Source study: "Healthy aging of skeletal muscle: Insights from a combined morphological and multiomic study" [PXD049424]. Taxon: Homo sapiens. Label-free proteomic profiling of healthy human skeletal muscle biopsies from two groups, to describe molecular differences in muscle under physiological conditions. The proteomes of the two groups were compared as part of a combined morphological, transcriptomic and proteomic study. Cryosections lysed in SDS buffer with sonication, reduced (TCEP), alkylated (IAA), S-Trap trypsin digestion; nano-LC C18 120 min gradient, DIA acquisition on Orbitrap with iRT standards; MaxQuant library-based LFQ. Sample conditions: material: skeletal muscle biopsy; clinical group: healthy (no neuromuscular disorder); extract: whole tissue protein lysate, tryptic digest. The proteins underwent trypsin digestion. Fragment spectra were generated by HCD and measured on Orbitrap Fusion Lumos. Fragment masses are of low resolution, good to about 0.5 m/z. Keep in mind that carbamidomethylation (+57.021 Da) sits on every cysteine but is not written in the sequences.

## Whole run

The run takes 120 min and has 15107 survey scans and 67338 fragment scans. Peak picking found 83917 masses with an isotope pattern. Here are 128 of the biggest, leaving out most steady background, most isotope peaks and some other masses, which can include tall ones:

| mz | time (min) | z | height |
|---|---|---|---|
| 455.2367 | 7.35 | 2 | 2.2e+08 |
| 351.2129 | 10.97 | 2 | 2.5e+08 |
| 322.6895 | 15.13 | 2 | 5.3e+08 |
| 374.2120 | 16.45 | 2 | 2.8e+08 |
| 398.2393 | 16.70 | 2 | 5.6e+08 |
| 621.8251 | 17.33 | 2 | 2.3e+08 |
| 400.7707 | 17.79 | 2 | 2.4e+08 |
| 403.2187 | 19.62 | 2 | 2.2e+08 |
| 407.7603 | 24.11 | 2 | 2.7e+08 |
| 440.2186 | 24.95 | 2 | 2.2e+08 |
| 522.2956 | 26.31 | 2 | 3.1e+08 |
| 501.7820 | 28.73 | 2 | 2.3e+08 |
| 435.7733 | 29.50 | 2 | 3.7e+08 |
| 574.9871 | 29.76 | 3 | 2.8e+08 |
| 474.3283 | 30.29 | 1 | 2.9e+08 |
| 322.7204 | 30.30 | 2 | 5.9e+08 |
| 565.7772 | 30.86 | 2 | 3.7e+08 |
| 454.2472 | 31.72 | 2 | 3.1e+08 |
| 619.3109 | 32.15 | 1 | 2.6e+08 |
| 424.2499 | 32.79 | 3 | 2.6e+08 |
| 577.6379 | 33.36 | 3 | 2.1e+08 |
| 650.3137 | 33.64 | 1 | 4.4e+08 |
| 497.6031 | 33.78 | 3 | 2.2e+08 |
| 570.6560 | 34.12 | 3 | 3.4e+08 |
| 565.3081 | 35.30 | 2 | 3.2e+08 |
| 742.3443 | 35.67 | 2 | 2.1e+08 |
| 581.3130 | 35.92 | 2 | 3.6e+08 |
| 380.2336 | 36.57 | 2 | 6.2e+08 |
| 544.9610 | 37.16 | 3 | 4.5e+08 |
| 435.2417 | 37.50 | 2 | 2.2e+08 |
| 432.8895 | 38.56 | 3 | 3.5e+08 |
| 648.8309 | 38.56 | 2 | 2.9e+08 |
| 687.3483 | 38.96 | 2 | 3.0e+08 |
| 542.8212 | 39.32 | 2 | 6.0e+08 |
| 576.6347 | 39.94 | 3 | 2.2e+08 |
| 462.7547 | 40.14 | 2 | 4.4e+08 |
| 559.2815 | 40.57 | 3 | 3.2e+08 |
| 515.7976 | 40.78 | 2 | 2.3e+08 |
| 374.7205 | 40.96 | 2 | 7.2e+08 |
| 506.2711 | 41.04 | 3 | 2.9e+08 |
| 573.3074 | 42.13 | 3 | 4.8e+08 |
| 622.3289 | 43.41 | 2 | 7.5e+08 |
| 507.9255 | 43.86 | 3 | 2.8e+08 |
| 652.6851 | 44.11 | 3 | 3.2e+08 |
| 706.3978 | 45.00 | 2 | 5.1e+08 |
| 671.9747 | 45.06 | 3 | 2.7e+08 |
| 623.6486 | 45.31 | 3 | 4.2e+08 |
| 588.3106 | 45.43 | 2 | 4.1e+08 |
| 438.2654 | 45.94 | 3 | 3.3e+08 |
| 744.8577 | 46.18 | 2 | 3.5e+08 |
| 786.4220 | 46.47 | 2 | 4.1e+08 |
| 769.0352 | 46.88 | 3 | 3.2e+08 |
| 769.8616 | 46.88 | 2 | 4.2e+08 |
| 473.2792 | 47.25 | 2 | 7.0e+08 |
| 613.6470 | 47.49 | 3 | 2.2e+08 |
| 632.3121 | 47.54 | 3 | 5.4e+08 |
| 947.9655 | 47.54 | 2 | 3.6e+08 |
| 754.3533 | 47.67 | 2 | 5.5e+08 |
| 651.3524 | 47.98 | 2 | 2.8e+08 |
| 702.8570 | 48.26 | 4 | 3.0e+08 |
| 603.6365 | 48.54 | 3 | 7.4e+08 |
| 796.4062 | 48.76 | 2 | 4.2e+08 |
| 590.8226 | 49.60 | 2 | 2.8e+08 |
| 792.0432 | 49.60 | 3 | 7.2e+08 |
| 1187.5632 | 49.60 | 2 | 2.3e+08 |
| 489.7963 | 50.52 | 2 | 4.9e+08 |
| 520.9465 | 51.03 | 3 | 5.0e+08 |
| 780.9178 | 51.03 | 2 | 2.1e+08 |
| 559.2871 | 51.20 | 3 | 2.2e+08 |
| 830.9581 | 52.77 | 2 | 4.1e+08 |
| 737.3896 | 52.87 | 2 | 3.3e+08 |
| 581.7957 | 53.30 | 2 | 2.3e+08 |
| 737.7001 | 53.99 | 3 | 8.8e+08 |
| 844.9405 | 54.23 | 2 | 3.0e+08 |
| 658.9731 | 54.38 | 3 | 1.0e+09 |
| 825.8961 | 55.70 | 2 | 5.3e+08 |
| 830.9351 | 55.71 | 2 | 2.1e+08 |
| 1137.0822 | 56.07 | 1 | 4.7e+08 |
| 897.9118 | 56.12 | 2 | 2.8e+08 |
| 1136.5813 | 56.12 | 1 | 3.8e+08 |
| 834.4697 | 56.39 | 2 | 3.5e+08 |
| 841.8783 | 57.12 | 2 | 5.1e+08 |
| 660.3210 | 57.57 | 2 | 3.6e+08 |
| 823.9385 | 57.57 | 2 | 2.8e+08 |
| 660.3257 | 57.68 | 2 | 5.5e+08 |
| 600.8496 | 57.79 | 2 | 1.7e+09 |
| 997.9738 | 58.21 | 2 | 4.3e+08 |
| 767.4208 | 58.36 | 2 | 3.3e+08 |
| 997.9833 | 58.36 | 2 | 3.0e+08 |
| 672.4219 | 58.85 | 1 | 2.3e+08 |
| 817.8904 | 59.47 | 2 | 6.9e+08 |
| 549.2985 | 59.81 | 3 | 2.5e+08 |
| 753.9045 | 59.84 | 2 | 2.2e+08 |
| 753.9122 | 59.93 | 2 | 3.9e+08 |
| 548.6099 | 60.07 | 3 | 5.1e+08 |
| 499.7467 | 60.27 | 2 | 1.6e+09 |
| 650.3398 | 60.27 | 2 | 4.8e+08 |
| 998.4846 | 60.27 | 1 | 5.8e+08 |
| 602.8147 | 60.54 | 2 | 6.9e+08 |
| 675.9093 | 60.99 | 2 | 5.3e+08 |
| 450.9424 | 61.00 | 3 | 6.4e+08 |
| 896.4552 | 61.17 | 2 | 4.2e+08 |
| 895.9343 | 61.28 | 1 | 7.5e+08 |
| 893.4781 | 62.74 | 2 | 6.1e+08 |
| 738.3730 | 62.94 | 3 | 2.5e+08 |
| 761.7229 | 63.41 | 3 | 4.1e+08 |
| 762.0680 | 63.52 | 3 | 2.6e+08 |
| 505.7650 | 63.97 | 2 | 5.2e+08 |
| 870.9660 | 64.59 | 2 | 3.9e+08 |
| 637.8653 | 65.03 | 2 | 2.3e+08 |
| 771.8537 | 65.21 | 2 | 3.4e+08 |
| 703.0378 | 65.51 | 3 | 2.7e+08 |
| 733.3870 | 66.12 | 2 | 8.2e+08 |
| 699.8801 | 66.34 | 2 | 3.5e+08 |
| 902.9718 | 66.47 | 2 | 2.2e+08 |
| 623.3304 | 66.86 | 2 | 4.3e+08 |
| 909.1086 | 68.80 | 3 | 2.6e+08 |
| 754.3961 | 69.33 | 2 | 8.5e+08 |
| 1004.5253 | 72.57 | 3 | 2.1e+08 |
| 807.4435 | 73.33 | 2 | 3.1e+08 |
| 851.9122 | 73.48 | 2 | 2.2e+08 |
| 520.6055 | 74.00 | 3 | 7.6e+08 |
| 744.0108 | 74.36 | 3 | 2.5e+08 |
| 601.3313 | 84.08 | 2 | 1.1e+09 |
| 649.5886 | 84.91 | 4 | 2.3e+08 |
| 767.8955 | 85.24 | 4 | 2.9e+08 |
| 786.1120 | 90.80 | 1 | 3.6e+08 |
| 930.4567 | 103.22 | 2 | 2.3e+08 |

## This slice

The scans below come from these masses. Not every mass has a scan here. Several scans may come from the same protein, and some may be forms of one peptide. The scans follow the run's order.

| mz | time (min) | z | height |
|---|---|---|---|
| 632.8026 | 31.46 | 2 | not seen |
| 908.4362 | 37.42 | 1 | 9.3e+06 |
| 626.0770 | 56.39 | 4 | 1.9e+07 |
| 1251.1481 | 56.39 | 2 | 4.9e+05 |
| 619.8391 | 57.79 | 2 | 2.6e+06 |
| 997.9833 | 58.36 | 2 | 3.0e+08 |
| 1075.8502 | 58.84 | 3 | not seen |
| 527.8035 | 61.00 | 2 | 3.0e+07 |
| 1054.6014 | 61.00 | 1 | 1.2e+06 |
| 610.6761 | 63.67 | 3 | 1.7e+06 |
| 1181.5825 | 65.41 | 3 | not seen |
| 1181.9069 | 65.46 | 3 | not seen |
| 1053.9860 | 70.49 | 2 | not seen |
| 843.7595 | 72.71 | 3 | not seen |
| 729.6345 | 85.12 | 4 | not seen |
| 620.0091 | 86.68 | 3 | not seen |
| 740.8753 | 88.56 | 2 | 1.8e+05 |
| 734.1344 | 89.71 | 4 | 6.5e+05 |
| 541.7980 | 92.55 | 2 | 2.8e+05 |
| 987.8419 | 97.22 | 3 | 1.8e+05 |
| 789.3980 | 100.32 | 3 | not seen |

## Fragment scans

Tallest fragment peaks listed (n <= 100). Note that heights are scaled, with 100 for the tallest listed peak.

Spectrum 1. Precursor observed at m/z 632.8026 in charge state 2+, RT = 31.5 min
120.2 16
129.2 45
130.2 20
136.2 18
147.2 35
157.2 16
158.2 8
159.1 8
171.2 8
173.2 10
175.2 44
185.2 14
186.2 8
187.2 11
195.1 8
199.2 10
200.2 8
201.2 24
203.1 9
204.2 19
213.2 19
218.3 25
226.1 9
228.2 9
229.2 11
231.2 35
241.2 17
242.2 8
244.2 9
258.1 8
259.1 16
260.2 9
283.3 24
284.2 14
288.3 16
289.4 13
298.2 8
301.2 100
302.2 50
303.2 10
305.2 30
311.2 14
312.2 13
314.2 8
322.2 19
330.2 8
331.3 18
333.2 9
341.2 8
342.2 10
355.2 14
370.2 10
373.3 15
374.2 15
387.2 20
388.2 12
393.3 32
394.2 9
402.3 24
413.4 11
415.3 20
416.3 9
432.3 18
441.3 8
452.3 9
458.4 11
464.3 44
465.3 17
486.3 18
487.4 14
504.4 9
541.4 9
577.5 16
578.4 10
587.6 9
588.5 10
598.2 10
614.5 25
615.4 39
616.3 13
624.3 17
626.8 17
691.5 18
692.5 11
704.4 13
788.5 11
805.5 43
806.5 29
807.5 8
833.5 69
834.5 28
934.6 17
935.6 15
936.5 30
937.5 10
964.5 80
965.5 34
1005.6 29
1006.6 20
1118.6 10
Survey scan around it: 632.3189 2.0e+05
Fragment assignments: {"301.2": "y3", "964.5": "b7", "833.5": "b6", "129.2": "y1-H2O", "147.2": "y1", "965.5": "b7 iso1", "834.5": "b6 iso1", "283.3": "y3-H2O", "415.3": "y4-NH3", "204.2": "y2", "432.3": "y4", "136.2": "Imm-Y", "704.4": "b5", "187.2": "y2-NH3", "413.4": "b3", "1118.6": "b9", "541.4": "b4", "298.2": "b2"}
Best match: (fo)-IRDQYEMPGK (0.55); EEAENNLAAFR as its M+1 isotope (0.05); something else (0.40)

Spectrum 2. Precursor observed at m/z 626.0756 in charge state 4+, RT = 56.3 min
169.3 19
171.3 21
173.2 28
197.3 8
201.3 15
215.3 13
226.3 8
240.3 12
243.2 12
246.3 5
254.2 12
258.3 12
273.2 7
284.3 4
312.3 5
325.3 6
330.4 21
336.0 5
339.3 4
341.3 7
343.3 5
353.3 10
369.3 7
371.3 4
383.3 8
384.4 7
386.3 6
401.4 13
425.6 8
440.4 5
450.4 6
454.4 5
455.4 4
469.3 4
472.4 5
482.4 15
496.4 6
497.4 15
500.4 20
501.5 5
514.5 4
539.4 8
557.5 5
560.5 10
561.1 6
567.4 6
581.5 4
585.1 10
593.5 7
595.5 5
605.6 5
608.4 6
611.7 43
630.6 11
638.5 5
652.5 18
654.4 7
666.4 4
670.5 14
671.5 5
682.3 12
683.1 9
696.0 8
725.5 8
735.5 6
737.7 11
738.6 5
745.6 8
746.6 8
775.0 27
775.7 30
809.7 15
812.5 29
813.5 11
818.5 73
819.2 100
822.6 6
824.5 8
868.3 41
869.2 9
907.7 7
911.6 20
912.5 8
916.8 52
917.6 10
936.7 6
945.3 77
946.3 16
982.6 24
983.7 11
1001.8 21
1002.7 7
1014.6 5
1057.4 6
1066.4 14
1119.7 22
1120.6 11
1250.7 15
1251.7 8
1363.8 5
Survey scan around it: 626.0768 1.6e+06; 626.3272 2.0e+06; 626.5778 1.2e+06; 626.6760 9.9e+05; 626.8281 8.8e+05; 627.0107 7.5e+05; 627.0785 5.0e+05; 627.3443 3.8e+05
Fragment assignments: {"945.3": "y19++", "818.5": "y16++", "916.8": "y18++", "611.7": "y18+++", "868.3": "y17++", "812.5": "y8", "775.0": "y15++", "982.6": "y10", "1119.7": "y11", "1001.8": "y20++", "171.3": "b2", "500.4": "b5", "911.6": "y9", "652.5": "b7-H2O", "497.4": "y5", "482.4": "b5-H2O", "1250.7": "y12", "670.5": "b7", "1066.4": "y21++", "240.3": "b3-H2O", "258.3": "b3", "630.6": "y19+++", "1120.6": "y11 iso1", "813.5": "y8 iso1", "983.7": "y10 iso1", "560.5": "y11++", "353.3": "b4-H2O", "746.6": "y14++", "383.3": "y3", "1251.7": "y12 iso1", "912.5": "y9 iso1", "608.4": "y6-H2O", "343.3": "a4", "472.4": "a5", "671.5": "b7 iso1", "501.5": "b5 iso1", "595.5": "b6-H2O", "440.4": "y4", "1363.8": "y13", "246.3": "y2", "371.3": "b4"}
Best match: VASIEIGPVSGQIMHAVGEEGGHVK (0.99)

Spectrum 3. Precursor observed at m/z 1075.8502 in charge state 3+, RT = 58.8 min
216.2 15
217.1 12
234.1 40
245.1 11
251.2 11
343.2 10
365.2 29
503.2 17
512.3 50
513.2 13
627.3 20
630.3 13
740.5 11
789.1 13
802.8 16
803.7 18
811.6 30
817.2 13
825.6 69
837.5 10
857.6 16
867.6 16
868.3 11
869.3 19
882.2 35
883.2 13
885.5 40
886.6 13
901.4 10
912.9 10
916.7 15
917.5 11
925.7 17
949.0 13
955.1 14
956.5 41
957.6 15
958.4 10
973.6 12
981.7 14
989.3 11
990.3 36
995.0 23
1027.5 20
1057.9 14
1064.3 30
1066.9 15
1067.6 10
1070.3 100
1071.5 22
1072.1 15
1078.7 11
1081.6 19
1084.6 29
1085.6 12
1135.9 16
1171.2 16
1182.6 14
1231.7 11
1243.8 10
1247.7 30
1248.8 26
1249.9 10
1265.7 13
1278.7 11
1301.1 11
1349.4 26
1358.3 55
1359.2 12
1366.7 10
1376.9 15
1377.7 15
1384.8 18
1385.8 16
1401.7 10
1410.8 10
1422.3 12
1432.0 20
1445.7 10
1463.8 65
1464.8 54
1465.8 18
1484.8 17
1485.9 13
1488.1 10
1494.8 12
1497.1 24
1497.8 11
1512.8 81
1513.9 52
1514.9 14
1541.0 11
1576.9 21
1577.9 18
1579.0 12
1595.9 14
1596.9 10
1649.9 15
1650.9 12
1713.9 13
Fragment assignments: {"1070.3": "parent-H2O+++", "1512.8": "b13", "825.6": "b14++", "1463.8": "y12", "1464.8": "y12 iso1", "1513.9": "b13 iso1", "512.3": "y4", "956.5": "y8", "885.5": "b7", "234.1": "y2", "990.3": "b17++", "882.2": "b15++", "1064.3": "y18-H2O++", "1247.7": "y10", "365.2": "y3", "1084.6": "y9", "1248.8": "y10 iso1", "1497.1": "b25++", "1576.9": "y13", "627.3": "y5", "1081.6": "b9", "1577.9": "y13 iso1", "1384.8": "b12", "503.2": "b4", "925.7": "b16++", "1171.2": "y20++", "1135.9": "b19++", "857.6": "y14++", "1385.8": "b12 iso1", "216.2": "y2-H2O", "1649.9": "b14", "916.7": "b16-H2O++", "957.6": "y8 iso1", "1182.6": "b10", "1265.7": "b11-H2O", "886.6": "b7 iso1", "1713.9": "y14", "513.2": "y4 iso1", "789.1": "y13++", "1650.9": "b14 iso1", "1085.6": "y9 iso1", "1494.8": "b13-H2O", "1422.3": "b24-H2O++", "245.1": "b2", "740.5": "y6", "1366.7": "b12-H2O", "1243.8": "b21++", "1067.6": "y9-NH3", "1445.7": "y12-H2O"}
Best match: EDEELLRPVTTTQHLSEYKSELDFMSK (0.90)

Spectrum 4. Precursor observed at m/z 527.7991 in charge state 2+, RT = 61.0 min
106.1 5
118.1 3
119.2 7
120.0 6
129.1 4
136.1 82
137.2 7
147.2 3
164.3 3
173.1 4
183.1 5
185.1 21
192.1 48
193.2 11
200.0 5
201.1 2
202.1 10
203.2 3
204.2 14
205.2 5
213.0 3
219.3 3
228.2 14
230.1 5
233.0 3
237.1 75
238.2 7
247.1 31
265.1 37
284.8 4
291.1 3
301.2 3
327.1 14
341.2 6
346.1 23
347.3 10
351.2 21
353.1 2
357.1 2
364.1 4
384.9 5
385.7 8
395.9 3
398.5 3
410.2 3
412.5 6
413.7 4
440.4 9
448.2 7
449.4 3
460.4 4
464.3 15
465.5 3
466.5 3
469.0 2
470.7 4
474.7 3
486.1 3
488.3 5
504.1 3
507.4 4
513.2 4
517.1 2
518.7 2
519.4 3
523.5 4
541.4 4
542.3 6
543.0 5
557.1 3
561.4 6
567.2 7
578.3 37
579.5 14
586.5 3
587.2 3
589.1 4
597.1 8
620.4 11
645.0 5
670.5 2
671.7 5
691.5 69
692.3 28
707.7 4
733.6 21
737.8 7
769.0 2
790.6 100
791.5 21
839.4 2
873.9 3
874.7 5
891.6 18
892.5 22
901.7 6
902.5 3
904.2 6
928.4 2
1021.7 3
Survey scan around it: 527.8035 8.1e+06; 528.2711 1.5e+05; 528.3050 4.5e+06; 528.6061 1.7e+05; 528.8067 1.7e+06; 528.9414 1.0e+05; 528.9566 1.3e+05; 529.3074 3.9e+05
Fragment assignments: {"790.6": "y7", "237.1": "a2", "691.5": "y6", "265.1": "b2", "578.3": "y5", "247.1": "b2-H2O", "346.1": "b3-H2O", "791.5": "y7 iso1", "351.2": "y3", "891.6": "y8", "464.3": "y4", "204.2": "y2", "579.5": "y5 iso1", "561.4": "y5-NH3", "465.5": "y4 iso1", "147.2": "y1"}
Best match: YTVINLFGK (0.99)

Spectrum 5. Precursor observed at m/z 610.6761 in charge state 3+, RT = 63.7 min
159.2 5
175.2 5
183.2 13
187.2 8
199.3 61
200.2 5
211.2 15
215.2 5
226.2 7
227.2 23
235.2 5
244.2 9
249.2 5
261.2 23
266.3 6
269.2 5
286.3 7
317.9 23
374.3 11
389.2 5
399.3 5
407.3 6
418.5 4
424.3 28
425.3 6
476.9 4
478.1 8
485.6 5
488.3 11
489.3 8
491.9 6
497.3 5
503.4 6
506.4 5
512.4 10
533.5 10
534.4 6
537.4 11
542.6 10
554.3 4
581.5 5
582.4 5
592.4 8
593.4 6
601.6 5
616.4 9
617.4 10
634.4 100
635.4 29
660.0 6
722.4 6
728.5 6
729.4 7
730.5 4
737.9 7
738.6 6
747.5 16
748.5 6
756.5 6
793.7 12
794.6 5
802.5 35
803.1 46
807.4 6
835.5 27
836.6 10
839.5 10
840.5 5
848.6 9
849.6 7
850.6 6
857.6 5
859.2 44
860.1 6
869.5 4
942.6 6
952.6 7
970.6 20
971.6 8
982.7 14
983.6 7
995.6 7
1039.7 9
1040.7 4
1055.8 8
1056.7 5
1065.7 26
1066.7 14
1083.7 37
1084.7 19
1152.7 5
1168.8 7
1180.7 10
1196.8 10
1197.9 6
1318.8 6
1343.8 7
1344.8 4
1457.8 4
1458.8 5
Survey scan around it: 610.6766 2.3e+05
Fragment assignments: {"634.4": "y5", "199.3": "a2", "859.2": "y14++", "1083.7": "b9", "802.5": "y13++", "635.4": "y5 iso1", "424.3": "y3", "835.5": "b7", "1065.7": "b9-H2O", "261.2": "y2", "317.9": "y5++", "227.2": "b2", "1084.7": "b9 iso1", "747.5": "y6", "1066.7": "b9-H2O iso1", "982.7": "b8", "793.7": "y13-H2O++", "374.3": "y6++", "537.4": "y4", "512.4": "b4", "836.6": "b7 iso1", "1196.8": "b10", "533.5": "b9-H2O++", "617.4": "y5-NH3", "542.6": "b9++", "848.6": "y7", "616.4": "y5-H2O", "244.2": "y2-NH3", "592.4": "b5-NH3", "983.6": "b8 iso1", "737.9": "y12++", "995.6": "y8", "407.3": "y3-NH3", "660.0": "y11++", "1197.9": "b10 iso1", "491.9": "b8++", "425.3": "y3 iso1", "1318.8": "y11", "748.5": "y6 iso1", "581.5": "a5", "269.2": "y4++", "1458.8": "y12-NH3 iso1", "418.5": "b7++", "1457.8": "y12-NH3"}
Best match: LLERPPEFTLPLYNK (0.99)

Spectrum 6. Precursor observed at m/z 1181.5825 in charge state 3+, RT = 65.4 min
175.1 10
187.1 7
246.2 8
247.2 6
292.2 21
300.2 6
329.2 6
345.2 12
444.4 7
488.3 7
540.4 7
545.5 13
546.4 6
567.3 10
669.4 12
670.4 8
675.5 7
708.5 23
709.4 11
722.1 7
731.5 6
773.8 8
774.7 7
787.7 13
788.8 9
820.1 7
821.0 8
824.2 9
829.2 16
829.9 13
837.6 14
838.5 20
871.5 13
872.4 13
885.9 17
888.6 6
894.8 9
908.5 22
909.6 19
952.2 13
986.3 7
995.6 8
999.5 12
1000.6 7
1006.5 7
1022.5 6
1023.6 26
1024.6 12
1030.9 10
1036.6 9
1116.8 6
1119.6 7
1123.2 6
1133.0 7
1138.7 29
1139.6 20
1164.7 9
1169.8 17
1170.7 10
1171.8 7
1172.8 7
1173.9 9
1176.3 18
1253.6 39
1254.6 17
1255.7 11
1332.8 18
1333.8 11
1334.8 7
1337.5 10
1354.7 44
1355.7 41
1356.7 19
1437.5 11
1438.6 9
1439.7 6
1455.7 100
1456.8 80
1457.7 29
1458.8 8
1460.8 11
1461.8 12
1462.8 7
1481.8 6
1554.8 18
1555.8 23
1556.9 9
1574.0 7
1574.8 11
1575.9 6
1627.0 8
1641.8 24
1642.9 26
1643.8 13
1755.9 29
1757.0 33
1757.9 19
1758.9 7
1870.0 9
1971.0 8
Fragment assignments: {"1455.7": "y13", "1456.8": "y13 iso1", "1354.7": "y12", "1355.7": "y12 iso1", "1253.6": "y11", "1757.0": "y16 iso1", "1138.7": "y10", "1755.9": "y16", "1023.6": "y9", "1642.9": "y15 iso1", "1641.8": "y15", "1555.8": "b13-H2O", "708.5": "y6", "908.5": "y8", "292.2": "b2", "1139.6": "y10 iso1", "1554.8": "y14", "1332.8": "b11", "1254.6": "y11 iso1", "1169.8": "b10", "837.6": "y7", "871.5": "b7", "787.7": "b13++", "545.5": "y5", "345.2": "y3", "669.4": "b5", "999.5": "b8", "1024.6": "y9 iso1", "1461.8": "b12 iso1", "709.4": "y6 iso1", "1333.8": "b11 iso1", "1460.8": "b12", "175.1": "y1", "1170.7": "b10 iso1", "894.8": "b15++", "246.2": "y2", "444.4": "y4", "1000.6": "b8 iso1", "1574.0": "b13", "986.3": "b17-H2O++", "1006.5": "y9-NH3", "540.4": "b4", "546.4": "y5 iso1"}
Best match: KYTFESDKGLYQLTINSVTTDDDAEYTVVAR (0.99)

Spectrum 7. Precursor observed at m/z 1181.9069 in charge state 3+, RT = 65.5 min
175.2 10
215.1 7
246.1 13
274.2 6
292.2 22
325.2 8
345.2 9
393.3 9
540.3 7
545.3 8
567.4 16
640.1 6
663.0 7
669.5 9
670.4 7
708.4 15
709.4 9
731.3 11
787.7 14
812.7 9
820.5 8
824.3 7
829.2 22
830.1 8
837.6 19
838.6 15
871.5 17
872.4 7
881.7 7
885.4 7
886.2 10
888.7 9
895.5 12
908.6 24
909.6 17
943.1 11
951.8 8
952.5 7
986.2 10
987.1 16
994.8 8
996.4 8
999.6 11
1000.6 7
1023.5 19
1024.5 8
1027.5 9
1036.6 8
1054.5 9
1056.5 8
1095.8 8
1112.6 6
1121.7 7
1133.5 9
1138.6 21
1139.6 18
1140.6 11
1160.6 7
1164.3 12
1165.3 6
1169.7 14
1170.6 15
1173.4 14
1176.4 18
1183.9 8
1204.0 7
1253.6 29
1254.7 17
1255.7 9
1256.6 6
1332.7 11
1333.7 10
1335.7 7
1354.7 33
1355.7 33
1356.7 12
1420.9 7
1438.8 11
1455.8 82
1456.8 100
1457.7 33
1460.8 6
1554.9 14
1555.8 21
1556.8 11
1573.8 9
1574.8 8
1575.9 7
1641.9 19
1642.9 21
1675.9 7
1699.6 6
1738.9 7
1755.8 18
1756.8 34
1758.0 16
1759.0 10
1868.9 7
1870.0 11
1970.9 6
Relative to scan 6, the neutral mass is about 0.97 Da heavier. Shared peaks include scan 6's y9, y10, y11, y12, y13, y14, y15 and y16.
Fragment assignments: {"1455.8": "y13", "1355.7": "y12 iso1", "1354.7": "y12", "1253.6": "y11", "908.6": "y8", "292.2": "b2", "1642.9": "y15 iso1", "1138.6": "y10", "837.6": "y7", "1023.5": "y9", "1641.9": "y15", "1139.6": "y10 iso1", "1755.8": "y16", "1254.7": "y11 iso1", "909.6": "y8 iso1", "871.5": "b7", "708.4": "y6", "1169.7": "b10", "1554.9": "y14", "246.1": "y2", "943.1": "b16-H2O++", "1332.7": "b11", "999.6": "b8", "1333.7": "b11 iso1", "886.2": "b15-H2O++ or y24-H2O+++", "175.2": "y1", "393.3": "b3", "669.5": "b5", "1095.8": "b19++", "1024.5": "y9 iso1", "1056.5": "b9", "545.3": "y5", "820.5": "y7-NH3", "1000.6": "b8 iso1", "540.3": "b4", "1868.9": "y17", "872.4": "b7 iso1", "1738.9": "y16-NH3", "1675.9": "b14", "274.2": "b2-H2O"}
Best match: KYTFESDKGLYQ(deam)LTINSVTTDDDAEYTVVAR (0.50); KYTFESDKGLYQLTINSVTTDDDAEYTVVAR as its M+1 isotope (0.20); KYTFESDKGLYQLTIN(deam)SVTTDDDAEYTVVAR (0.15); something else (0.15)

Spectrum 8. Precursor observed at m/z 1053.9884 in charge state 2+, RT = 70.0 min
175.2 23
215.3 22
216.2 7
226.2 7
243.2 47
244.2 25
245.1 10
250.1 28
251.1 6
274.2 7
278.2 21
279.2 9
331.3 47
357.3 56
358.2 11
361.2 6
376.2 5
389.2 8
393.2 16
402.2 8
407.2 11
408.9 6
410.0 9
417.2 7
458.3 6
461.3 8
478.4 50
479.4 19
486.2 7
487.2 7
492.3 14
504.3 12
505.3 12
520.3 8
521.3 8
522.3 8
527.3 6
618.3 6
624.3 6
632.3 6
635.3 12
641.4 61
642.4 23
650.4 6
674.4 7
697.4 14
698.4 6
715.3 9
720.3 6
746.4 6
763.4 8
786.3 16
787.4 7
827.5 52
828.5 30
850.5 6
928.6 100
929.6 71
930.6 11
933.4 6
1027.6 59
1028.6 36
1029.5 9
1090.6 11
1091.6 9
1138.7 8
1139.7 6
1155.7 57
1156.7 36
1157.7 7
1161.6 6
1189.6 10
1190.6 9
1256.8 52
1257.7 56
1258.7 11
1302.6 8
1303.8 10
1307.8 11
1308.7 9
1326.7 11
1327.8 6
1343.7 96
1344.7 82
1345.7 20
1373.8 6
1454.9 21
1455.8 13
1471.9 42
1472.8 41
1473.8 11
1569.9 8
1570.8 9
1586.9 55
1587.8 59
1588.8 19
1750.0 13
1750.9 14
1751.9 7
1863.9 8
Fragment assignments: {"928.6": "y7", "1344.7": "y11", "929.6": "y7 iso1", "641.4": "y5", "1587.8": "y13", "1027.6": "y8", "357.3": "b3", "1257.7": "y10", "827.5": "y6", "478.4": "y4", "243.2": "b2", "331.3": "y3", "1472.8": "y12", "1156.7": "y9", "1028.6": "y8 iso1", "828.5": "y6 iso1", "642.4": "y5 iso1", "175.2": "y1", "215.3": "a2", "1454.9": "y12-H2O", "1345.7": "y11 iso1", "479.4": "y4 iso1", "1588.8": "y13 iso1", "492.3": "a4", "1750.9": "y14", "1455.8": "y12-H2O iso1", "635.3": "b5", "358.2": "b3 iso1", "1258.7": "y10 iso1", "1326.7": "y11-H2O", "1473.8": "y12 iso1", "1570.8": "y13-NH3", "763.4": "b6", "1138.7": "y9-H2O", "1569.9": "y13-H2O", "520.3": "b4", "461.3": "y4-NH3", "1751.9": "y14 iso1", "226.2": "b2-NH3", "1157.7": "y9 iso1", "274.2": "y2", "618.3": "b5-NH3", "746.4": "b6-NH3", "933.4": "b8-H2O", "624.3": "y5-NH3", "1161.6": "b10-H2O", "850.5": "b7"}
Best match: IENYDQSTQ(deam)VTWYFGVR (0.80); IENYDQSTQVTWYFGVR as its M+1 isotope (0.10)

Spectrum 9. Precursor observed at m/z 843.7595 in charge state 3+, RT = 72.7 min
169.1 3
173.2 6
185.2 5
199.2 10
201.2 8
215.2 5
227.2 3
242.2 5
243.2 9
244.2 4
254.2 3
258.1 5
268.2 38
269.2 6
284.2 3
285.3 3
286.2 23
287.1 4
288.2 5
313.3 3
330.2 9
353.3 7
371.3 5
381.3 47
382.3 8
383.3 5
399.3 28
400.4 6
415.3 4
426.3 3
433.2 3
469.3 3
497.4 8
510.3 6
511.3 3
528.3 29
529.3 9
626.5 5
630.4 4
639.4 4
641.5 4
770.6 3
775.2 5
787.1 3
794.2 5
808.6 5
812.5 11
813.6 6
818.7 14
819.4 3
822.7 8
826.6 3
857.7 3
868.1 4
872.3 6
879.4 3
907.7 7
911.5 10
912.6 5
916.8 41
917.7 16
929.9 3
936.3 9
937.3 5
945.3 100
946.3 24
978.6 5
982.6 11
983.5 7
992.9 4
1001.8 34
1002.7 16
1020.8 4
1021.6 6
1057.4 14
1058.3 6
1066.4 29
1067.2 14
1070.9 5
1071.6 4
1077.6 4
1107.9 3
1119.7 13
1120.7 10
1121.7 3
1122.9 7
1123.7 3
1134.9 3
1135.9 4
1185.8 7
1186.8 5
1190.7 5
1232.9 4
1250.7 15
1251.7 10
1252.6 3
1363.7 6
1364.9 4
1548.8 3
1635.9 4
Compared with scan 2, the neutral mass is about 27.98 Da heavier. Recurring here: scan 2's y12, y13, y16++, y17++, y18++, y19++, y20++ and y21++. Moved by the same mass: scan 2's b2 to 199.2, b3 to 286.2, b4 to 399.3, b5 to 528.3.
Fragment assignments: {"945.3": "y19++", "381.3": "b4-H2O", "916.8": "y18++", "268.2": "b3-H2O", "1001.8": "y20++", "528.3": "b5", "1066.4": "y21++", "399.3": "b4", "286.2": "b3", "1250.7": "y12", "1057.4": "y21-H2O++ or y21-NH3++", "818.7": "y16++", "1119.7": "y11", "982.6": "y10", "812.5": "y8", "1120.7": "y11 iso1", "1251.7": "y12 iso1", "199.2": "b2", "911.5": "y9", "936.3": "y19-H2O++ or y19-NH3++", "529.3": "b5 iso1", "382.3": "b4-H2O iso1", "497.4": "y5", "983.5": "y10 iso1", "510.3": "b5-H2O", "813.6": "y8 iso1", "400.4": "b4 iso1", "1363.7": "y13", "258.1": "a3", "912.6": "y9 iso1", "626.5": "y6", "371.3": "a4", "641.5": "b6", "1635.9": "y16", "1364.9": "y13 iso1", "868.1": "y17++", "1548.8": "y15"}
Best match: (fo)-VASIEIGPVSGQIMHAVGEEGGHVK (0.85); something else (0.15)

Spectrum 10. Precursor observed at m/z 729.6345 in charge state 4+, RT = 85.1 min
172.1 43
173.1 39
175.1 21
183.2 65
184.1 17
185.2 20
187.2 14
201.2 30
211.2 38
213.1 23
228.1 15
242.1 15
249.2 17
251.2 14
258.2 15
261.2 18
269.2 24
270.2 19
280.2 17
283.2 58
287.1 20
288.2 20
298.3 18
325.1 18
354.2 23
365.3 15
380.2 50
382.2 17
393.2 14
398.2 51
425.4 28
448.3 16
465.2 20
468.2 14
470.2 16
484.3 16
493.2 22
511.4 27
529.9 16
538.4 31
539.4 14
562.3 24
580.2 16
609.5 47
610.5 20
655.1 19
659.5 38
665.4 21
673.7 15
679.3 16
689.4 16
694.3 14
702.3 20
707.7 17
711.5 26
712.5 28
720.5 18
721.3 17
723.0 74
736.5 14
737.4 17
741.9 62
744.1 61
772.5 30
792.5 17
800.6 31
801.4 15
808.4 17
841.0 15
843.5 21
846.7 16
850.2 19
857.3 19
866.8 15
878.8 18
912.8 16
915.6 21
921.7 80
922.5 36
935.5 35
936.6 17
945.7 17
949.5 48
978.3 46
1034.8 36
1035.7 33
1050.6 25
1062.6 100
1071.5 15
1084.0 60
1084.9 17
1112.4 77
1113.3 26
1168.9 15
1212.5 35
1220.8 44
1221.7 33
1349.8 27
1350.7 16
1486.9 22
Fragment assignments: -
Best match: none found

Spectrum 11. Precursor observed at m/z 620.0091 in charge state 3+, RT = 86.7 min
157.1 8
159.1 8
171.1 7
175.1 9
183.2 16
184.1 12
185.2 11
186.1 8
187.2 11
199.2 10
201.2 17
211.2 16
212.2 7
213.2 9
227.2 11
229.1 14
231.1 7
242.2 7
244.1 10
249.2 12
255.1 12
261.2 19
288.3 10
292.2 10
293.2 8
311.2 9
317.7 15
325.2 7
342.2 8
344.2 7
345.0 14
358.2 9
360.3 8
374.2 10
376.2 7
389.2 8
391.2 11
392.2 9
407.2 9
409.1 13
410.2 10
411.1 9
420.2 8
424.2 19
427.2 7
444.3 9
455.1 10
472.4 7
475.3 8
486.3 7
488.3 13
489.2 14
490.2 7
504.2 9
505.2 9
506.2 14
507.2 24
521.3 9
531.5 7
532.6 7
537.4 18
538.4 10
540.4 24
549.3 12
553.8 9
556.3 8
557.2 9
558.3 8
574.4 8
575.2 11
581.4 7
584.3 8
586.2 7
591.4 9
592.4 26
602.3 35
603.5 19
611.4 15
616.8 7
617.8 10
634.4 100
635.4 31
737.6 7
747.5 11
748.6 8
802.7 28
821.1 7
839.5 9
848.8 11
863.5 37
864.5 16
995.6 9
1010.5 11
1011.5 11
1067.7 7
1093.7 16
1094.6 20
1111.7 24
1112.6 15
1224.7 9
Relative to scan 5, the neutral mass is about 28.00 Da heavier. The peaks in common include that scan's y3, y4, y5, y5++, y6, y6++, y8 and y13++. Shifted by that mass: scan 5's b2 to 255.1, b4 to 540.4, b7 to 863.5, b8 to 1010.5, b9 to 1111.7.
Fragment assignments: {"634.4": "y5", "863.5": "b7", "602.3": "y10-H2O++", "635.4": "y5 iso1", "802.7": "y13++", "1111.7": "b9", "540.4": "b4", "424.2": "y3", "261.2": "y2", "537.4": "y4", "864.5": "b7 iso1", "317.7": "y5++", "611.4": "y10++", "1112.6": "b9 iso1", "255.1": "b2", "1010.5": "b8", "227.2": "a2", "747.5": "y6", "374.2": "y6++", "407.2": "y3-NH3", "995.6": "y8", "1224.7": "b10", "556.3": "b9++"}
Best match: (fo)-LLERPPEFTLPLYNK (0.75); something else (0.25)

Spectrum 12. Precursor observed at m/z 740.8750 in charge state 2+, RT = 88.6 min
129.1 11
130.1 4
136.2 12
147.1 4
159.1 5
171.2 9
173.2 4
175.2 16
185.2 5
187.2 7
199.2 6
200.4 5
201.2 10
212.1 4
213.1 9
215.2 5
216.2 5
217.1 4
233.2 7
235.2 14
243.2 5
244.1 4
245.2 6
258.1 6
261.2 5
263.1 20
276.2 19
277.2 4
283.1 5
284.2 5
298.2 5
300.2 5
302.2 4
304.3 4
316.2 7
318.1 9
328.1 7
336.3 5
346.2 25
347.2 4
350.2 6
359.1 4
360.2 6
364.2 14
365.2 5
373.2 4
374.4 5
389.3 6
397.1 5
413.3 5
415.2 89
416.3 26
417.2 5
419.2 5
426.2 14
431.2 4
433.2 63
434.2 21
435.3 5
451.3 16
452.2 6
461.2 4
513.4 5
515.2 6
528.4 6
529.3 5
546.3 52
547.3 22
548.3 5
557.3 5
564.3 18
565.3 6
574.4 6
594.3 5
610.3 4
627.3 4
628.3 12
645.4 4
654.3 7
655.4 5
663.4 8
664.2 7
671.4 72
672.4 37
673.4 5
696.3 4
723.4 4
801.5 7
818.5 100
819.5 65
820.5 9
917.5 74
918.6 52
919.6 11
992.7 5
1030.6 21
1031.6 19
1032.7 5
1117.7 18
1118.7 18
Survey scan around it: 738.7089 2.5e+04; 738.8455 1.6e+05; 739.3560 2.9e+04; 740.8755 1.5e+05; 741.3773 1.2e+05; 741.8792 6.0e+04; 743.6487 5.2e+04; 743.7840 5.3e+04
Fragment assignments: {"818.5": "y7", "917.5": "y8", "671.4": "y6", "819.5": "y7 iso1", "433.2": "b4-H2O", "918.6": "y8 iso1", "546.3": "b5-H2O", "672.4": "y6 iso1", "346.2": "b3-H2O", "547.3": "b5-H2O iso1", "434.2": "b4-H2O iso1", "1030.6": "y9", "263.1": "b2", "1117.7": "y10", "564.3": "b5", "175.2": "y1", "451.3": "b4", "364.2": "b3", "235.2": "a2", "663.4": "b6", "654.3": "y6-NH3", "801.5": "y7-NH3", "452.2": "b4 iso1", "574.4": "y5", "245.2": "b2-H2O", "565.3": "b5 iso1", "557.3": "y5-NH3", "365.2": "b3 iso1", "645.4": "b6-H2O", "304.3": "y2"}
Best match: (fo)-SFTSLVFPNGVER (0.80); something else (0.20)

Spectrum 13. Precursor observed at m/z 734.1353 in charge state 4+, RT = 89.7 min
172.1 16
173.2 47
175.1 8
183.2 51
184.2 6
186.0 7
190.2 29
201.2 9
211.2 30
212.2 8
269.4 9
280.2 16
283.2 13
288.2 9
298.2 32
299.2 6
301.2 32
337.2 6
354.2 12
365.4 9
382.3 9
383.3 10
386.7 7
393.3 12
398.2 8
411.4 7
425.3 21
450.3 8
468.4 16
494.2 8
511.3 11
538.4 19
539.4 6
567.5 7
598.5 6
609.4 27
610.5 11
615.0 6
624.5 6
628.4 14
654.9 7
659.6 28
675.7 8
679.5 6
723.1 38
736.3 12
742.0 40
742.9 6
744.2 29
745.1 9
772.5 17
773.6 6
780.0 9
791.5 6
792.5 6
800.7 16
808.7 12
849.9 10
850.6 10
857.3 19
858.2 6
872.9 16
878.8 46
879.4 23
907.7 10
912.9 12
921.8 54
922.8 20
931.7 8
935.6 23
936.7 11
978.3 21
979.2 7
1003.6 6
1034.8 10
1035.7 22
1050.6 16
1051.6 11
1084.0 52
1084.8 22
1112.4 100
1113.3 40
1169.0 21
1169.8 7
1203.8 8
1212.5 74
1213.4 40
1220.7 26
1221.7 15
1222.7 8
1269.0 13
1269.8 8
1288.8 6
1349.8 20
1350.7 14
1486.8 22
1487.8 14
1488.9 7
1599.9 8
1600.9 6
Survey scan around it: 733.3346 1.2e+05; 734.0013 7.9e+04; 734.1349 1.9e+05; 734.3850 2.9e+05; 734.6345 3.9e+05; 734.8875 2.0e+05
Fragment assignments: {"1112.4": "y19++", "1212.5": "y21++", "921.8": "y15++", "1084.0": "y18++", "173.2": "b2", "878.8": "y23+++", "742.0": "y19+++", "723.1": "y18+++", "301.2": "b3", "744.2": "y12++", "609.4": "y5", "1220.7": "y10", "935.6": "y7", "1486.8": "y12", "1169.0": "y20++", "425.3": "y3", "978.3": "y16++", "1349.8": "y11", "857.3": "y14++", "538.4": "y4", "772.5": "y6", "800.7": "y13++", "1050.6": "y8", "468.4": "y7++", "1487.8": "y12 iso1", "1350.7": "y11 iso1", "1269.0": "y22++", "283.2": "b3-H2O", "808.7": "y21+++", "1051.6": "y8 iso1", "610.5": "y5 iso1", "511.3": "b5", "936.7": "y7 iso1", "288.2": "y2", "675.7": "y11++", "1599.9": "y13", "175.1": "y1", "494.2": "b5-NH3", "398.2": "b4", "386.7": "y6++", "773.6": "y6 iso1", "615.0": "y15+++", "791.5": "y13-H2O++", "539.4": "y4 iso1", "1600.9": "y13 iso1", "598.5": "b6"}
Best match: DGQPLSLGPNIEIIHEGLDYYALHIR (0.99)

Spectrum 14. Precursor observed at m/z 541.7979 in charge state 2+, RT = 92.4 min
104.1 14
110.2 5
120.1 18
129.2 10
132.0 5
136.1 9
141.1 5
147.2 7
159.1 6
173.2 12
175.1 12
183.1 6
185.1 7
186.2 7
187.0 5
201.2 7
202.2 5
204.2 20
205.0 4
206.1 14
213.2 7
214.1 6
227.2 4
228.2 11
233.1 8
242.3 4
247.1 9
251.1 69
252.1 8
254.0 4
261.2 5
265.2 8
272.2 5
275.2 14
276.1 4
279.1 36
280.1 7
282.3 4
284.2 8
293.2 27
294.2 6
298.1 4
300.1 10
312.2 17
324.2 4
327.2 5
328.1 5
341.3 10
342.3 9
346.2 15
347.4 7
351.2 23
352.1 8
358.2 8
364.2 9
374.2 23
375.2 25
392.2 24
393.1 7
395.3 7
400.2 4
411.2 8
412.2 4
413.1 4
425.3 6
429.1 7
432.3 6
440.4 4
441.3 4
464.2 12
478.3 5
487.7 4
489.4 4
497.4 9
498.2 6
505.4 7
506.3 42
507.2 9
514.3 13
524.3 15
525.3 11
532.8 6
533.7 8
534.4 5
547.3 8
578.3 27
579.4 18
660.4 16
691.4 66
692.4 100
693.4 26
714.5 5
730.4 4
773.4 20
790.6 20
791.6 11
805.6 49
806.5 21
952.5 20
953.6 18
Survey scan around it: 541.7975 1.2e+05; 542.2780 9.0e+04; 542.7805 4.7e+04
Relative to scan 4, this peptide measures about 28.00 Da heavier. The peaks in common include that scan's y1, y2, y3, y4, y5, y6 and y7. Shifted by that mass: scan 4's b2 to 293.2.
Fragment assignments: {"691.4": "y6", "578.3": "y5", "293.2": "b2", "392.2": "b3", "374.2": "b3-H2O", "351.2": "y3", "790.6": "y7", "204.2": "y2", "120.1": "Imm-F", "346.2": "y6++", "275.2": "b2-H2O", "464.2": "y4", "791.6": "y7 iso1", "129.2": "y1-H2O", "136.1": "Imm-Y", "364.2": "a3", "265.2": "a2", "352.1": "y3 iso1", "147.2": "y1", "393.1": "b3 iso1", "505.4": "b4", "532.8": "parent-H2O++"}
Best match: (fo)-YTVINLFGK (0.75); YT(fo)VINLFGK (0.05); something else (0.20)

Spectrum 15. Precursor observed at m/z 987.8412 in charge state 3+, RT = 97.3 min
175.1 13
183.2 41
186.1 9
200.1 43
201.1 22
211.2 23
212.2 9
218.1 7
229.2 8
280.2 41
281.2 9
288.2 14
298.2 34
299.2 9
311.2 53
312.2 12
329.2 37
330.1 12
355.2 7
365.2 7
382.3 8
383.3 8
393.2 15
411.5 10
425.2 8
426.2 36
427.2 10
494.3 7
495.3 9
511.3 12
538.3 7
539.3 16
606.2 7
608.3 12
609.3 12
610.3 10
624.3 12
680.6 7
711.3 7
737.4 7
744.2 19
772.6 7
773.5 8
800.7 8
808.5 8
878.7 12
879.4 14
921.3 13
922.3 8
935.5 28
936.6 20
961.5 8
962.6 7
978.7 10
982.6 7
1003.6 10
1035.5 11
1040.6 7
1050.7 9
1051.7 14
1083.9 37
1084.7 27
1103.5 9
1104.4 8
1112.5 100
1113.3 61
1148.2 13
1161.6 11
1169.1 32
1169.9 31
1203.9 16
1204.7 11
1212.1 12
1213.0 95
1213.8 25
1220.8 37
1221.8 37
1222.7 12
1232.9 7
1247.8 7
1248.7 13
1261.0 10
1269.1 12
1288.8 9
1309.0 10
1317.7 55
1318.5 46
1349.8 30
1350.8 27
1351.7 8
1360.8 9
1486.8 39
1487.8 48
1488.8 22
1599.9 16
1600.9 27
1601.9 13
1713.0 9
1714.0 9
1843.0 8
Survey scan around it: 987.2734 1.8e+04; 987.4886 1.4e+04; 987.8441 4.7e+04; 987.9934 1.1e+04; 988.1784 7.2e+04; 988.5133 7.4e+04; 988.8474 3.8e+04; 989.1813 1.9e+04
Relative to scan 13, the neutral mass is about 27.99 Da heavier. Shared peaks include that scan's y12++, y13, y13++, y18++, y19++, y20++, y21+++ and y23+++. Shifted by that mass: that scan's b3 to 329.2, b4 to 426.2, b5 to 539.3.
Fragment assignments: {"1112.5": "y19++", "1213.0": "b22++", "1317.7": "y23++", "311.2": "b3-H2O", "1486.8": "y12", "1083.9": "y18++", "329.2": "b3", "1220.8": "y10", "426.2": "b4", "1169.1": "y20++", "1349.8": "y11", "935.5": "y7", "1350.8": "y11 iso1", "936.6": "y7 iso1", "744.2": "y12++", "539.3": "b5", "1599.9": "y13", "288.2": "y2", "921.3": "y24+++ or y15++", "175.1": "y1", "609.3": "b6-NH3 or y5", "608.3": "b6-H2O", "878.7": "y23+++", "1269.1": "y22++ or b23++", "1035.5": "y17++", "427.2": "b4 iso1", "1714.0": "y14 iso1", "1050.7": "y8", "1713.0": "y14", "800.7": "y13++", "808.5": "y21+++", "538.3": "y4", "772.6": "y6"}
Best match: (fo)-DGQPLSLGPNIEIIHEGLDYYALHIR (0.85); something else (0.15)

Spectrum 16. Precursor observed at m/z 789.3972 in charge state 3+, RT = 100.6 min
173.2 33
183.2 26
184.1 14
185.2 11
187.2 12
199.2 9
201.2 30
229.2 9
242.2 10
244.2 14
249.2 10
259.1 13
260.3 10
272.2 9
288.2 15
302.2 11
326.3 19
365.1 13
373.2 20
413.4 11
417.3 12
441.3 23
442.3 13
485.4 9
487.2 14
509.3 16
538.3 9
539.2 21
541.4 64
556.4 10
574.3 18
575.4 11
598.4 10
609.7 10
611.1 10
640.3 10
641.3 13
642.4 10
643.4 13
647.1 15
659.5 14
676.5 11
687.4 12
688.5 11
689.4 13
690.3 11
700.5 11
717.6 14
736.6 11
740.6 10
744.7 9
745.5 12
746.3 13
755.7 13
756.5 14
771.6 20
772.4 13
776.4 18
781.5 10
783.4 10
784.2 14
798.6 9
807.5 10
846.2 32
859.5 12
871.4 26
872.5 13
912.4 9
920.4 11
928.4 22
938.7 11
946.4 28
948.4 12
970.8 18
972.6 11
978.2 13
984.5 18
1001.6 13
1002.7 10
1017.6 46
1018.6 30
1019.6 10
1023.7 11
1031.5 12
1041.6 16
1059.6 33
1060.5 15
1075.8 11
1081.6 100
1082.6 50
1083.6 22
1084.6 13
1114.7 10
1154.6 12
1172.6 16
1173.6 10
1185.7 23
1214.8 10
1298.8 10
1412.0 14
Fragment assignments: {"1081.6": "y9", "541.4": "y9++", "1082.6": "y9 iso1", "1059.6": "b10", "173.2": "a2", "201.2": "b2", "946.4": "b9", "871.4": "y7", "183.2": "b2-H2O or y3++", "928.4": "b9-H2O", "373.2": "b4", "984.5": "y8", "1172.6": "b11", "1060.5": "b10 iso1", "756.5": "y6", "872.5": "y7 iso1", "641.3": "y5", "643.4": "b12++", "1001.6": "b18++", "365.1": "y3", "1154.6": "b11-H2O", "1173.6": "b11 iso1"}
Best match: SLGDISDEELLLPIDDYLAM(ox)K (0.99)

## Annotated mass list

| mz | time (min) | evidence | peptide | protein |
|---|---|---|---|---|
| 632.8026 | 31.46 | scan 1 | (fo)-IRDQYEMPGK (uncertain) | TTN, if the peptide is right |
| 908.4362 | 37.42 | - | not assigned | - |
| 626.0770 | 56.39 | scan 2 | VASIEIGPVSGQIMHAVGEEGGHVK | TTN |
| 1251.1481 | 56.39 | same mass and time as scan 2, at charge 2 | VASIEIGPVSGQIMHAVGEEGGHVK | TTN |
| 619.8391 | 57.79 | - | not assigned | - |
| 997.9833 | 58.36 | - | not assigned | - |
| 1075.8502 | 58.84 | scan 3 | EDEELLRPVTTTQHLSEYKSELDFMSK | TTN |
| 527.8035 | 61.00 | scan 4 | YTVINLFGK | TTN |
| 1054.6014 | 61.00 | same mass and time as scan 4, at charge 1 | YTVINLFGK | TTN |
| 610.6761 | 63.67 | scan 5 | LLERPPEFTLPLYNK | TTN |
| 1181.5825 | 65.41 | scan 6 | KYTFESDKGLYQLTINSVTTDDDAEYTVVAR | TTN |
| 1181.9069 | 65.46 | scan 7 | KYTFESDKGLYQ(deam)LTINSVTTDDDAEYTVVAR (modification uncertain) | TTN |
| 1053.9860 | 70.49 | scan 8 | IENYDQSTQ(deam)VTWYFGVR (uncertain) | TTN |
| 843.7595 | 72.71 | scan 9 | (fo)-VASIEIGPVSGQIMHAVGEEGGHVK | TTN |
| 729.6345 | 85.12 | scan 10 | not assigned | - |
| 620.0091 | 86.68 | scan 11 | (fo)-LLERPPEFTLPLYNK (uncertain) | TTN, if the peptide is right |
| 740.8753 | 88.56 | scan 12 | (fo)-SFTSLVFPNGVER (uncertain) | TTN, if the peptide is right |
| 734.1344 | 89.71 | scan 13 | DGQPLSLGPNIEIIHEGLDYYALHIR | TTN |
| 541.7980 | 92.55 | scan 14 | (fo)-YTVINLFGK (uncertain) | TTN, if the peptide is right |
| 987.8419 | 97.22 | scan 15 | (fo)-DGQPLSLGPNIEIIHEGLDYYALHIR | TTN |
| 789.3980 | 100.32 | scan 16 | SLGDISDEELLLPIDDYLAM(ox)K | TTN |

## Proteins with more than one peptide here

- Scans 2, 3, 4, 5, 6, 7, 8, 9, 13, 15 and 16: 8 peptides of Titin (TTN, Q8WZ42). These scans cover residues 32106-32114, 32489-32513, 32518-32534, 32612-32626, 32665-32695, 32758-32783, 33013-33033 and 33128-33154 of its 34350 residues. Scans 1, 11, 12 and 14 may belong here too.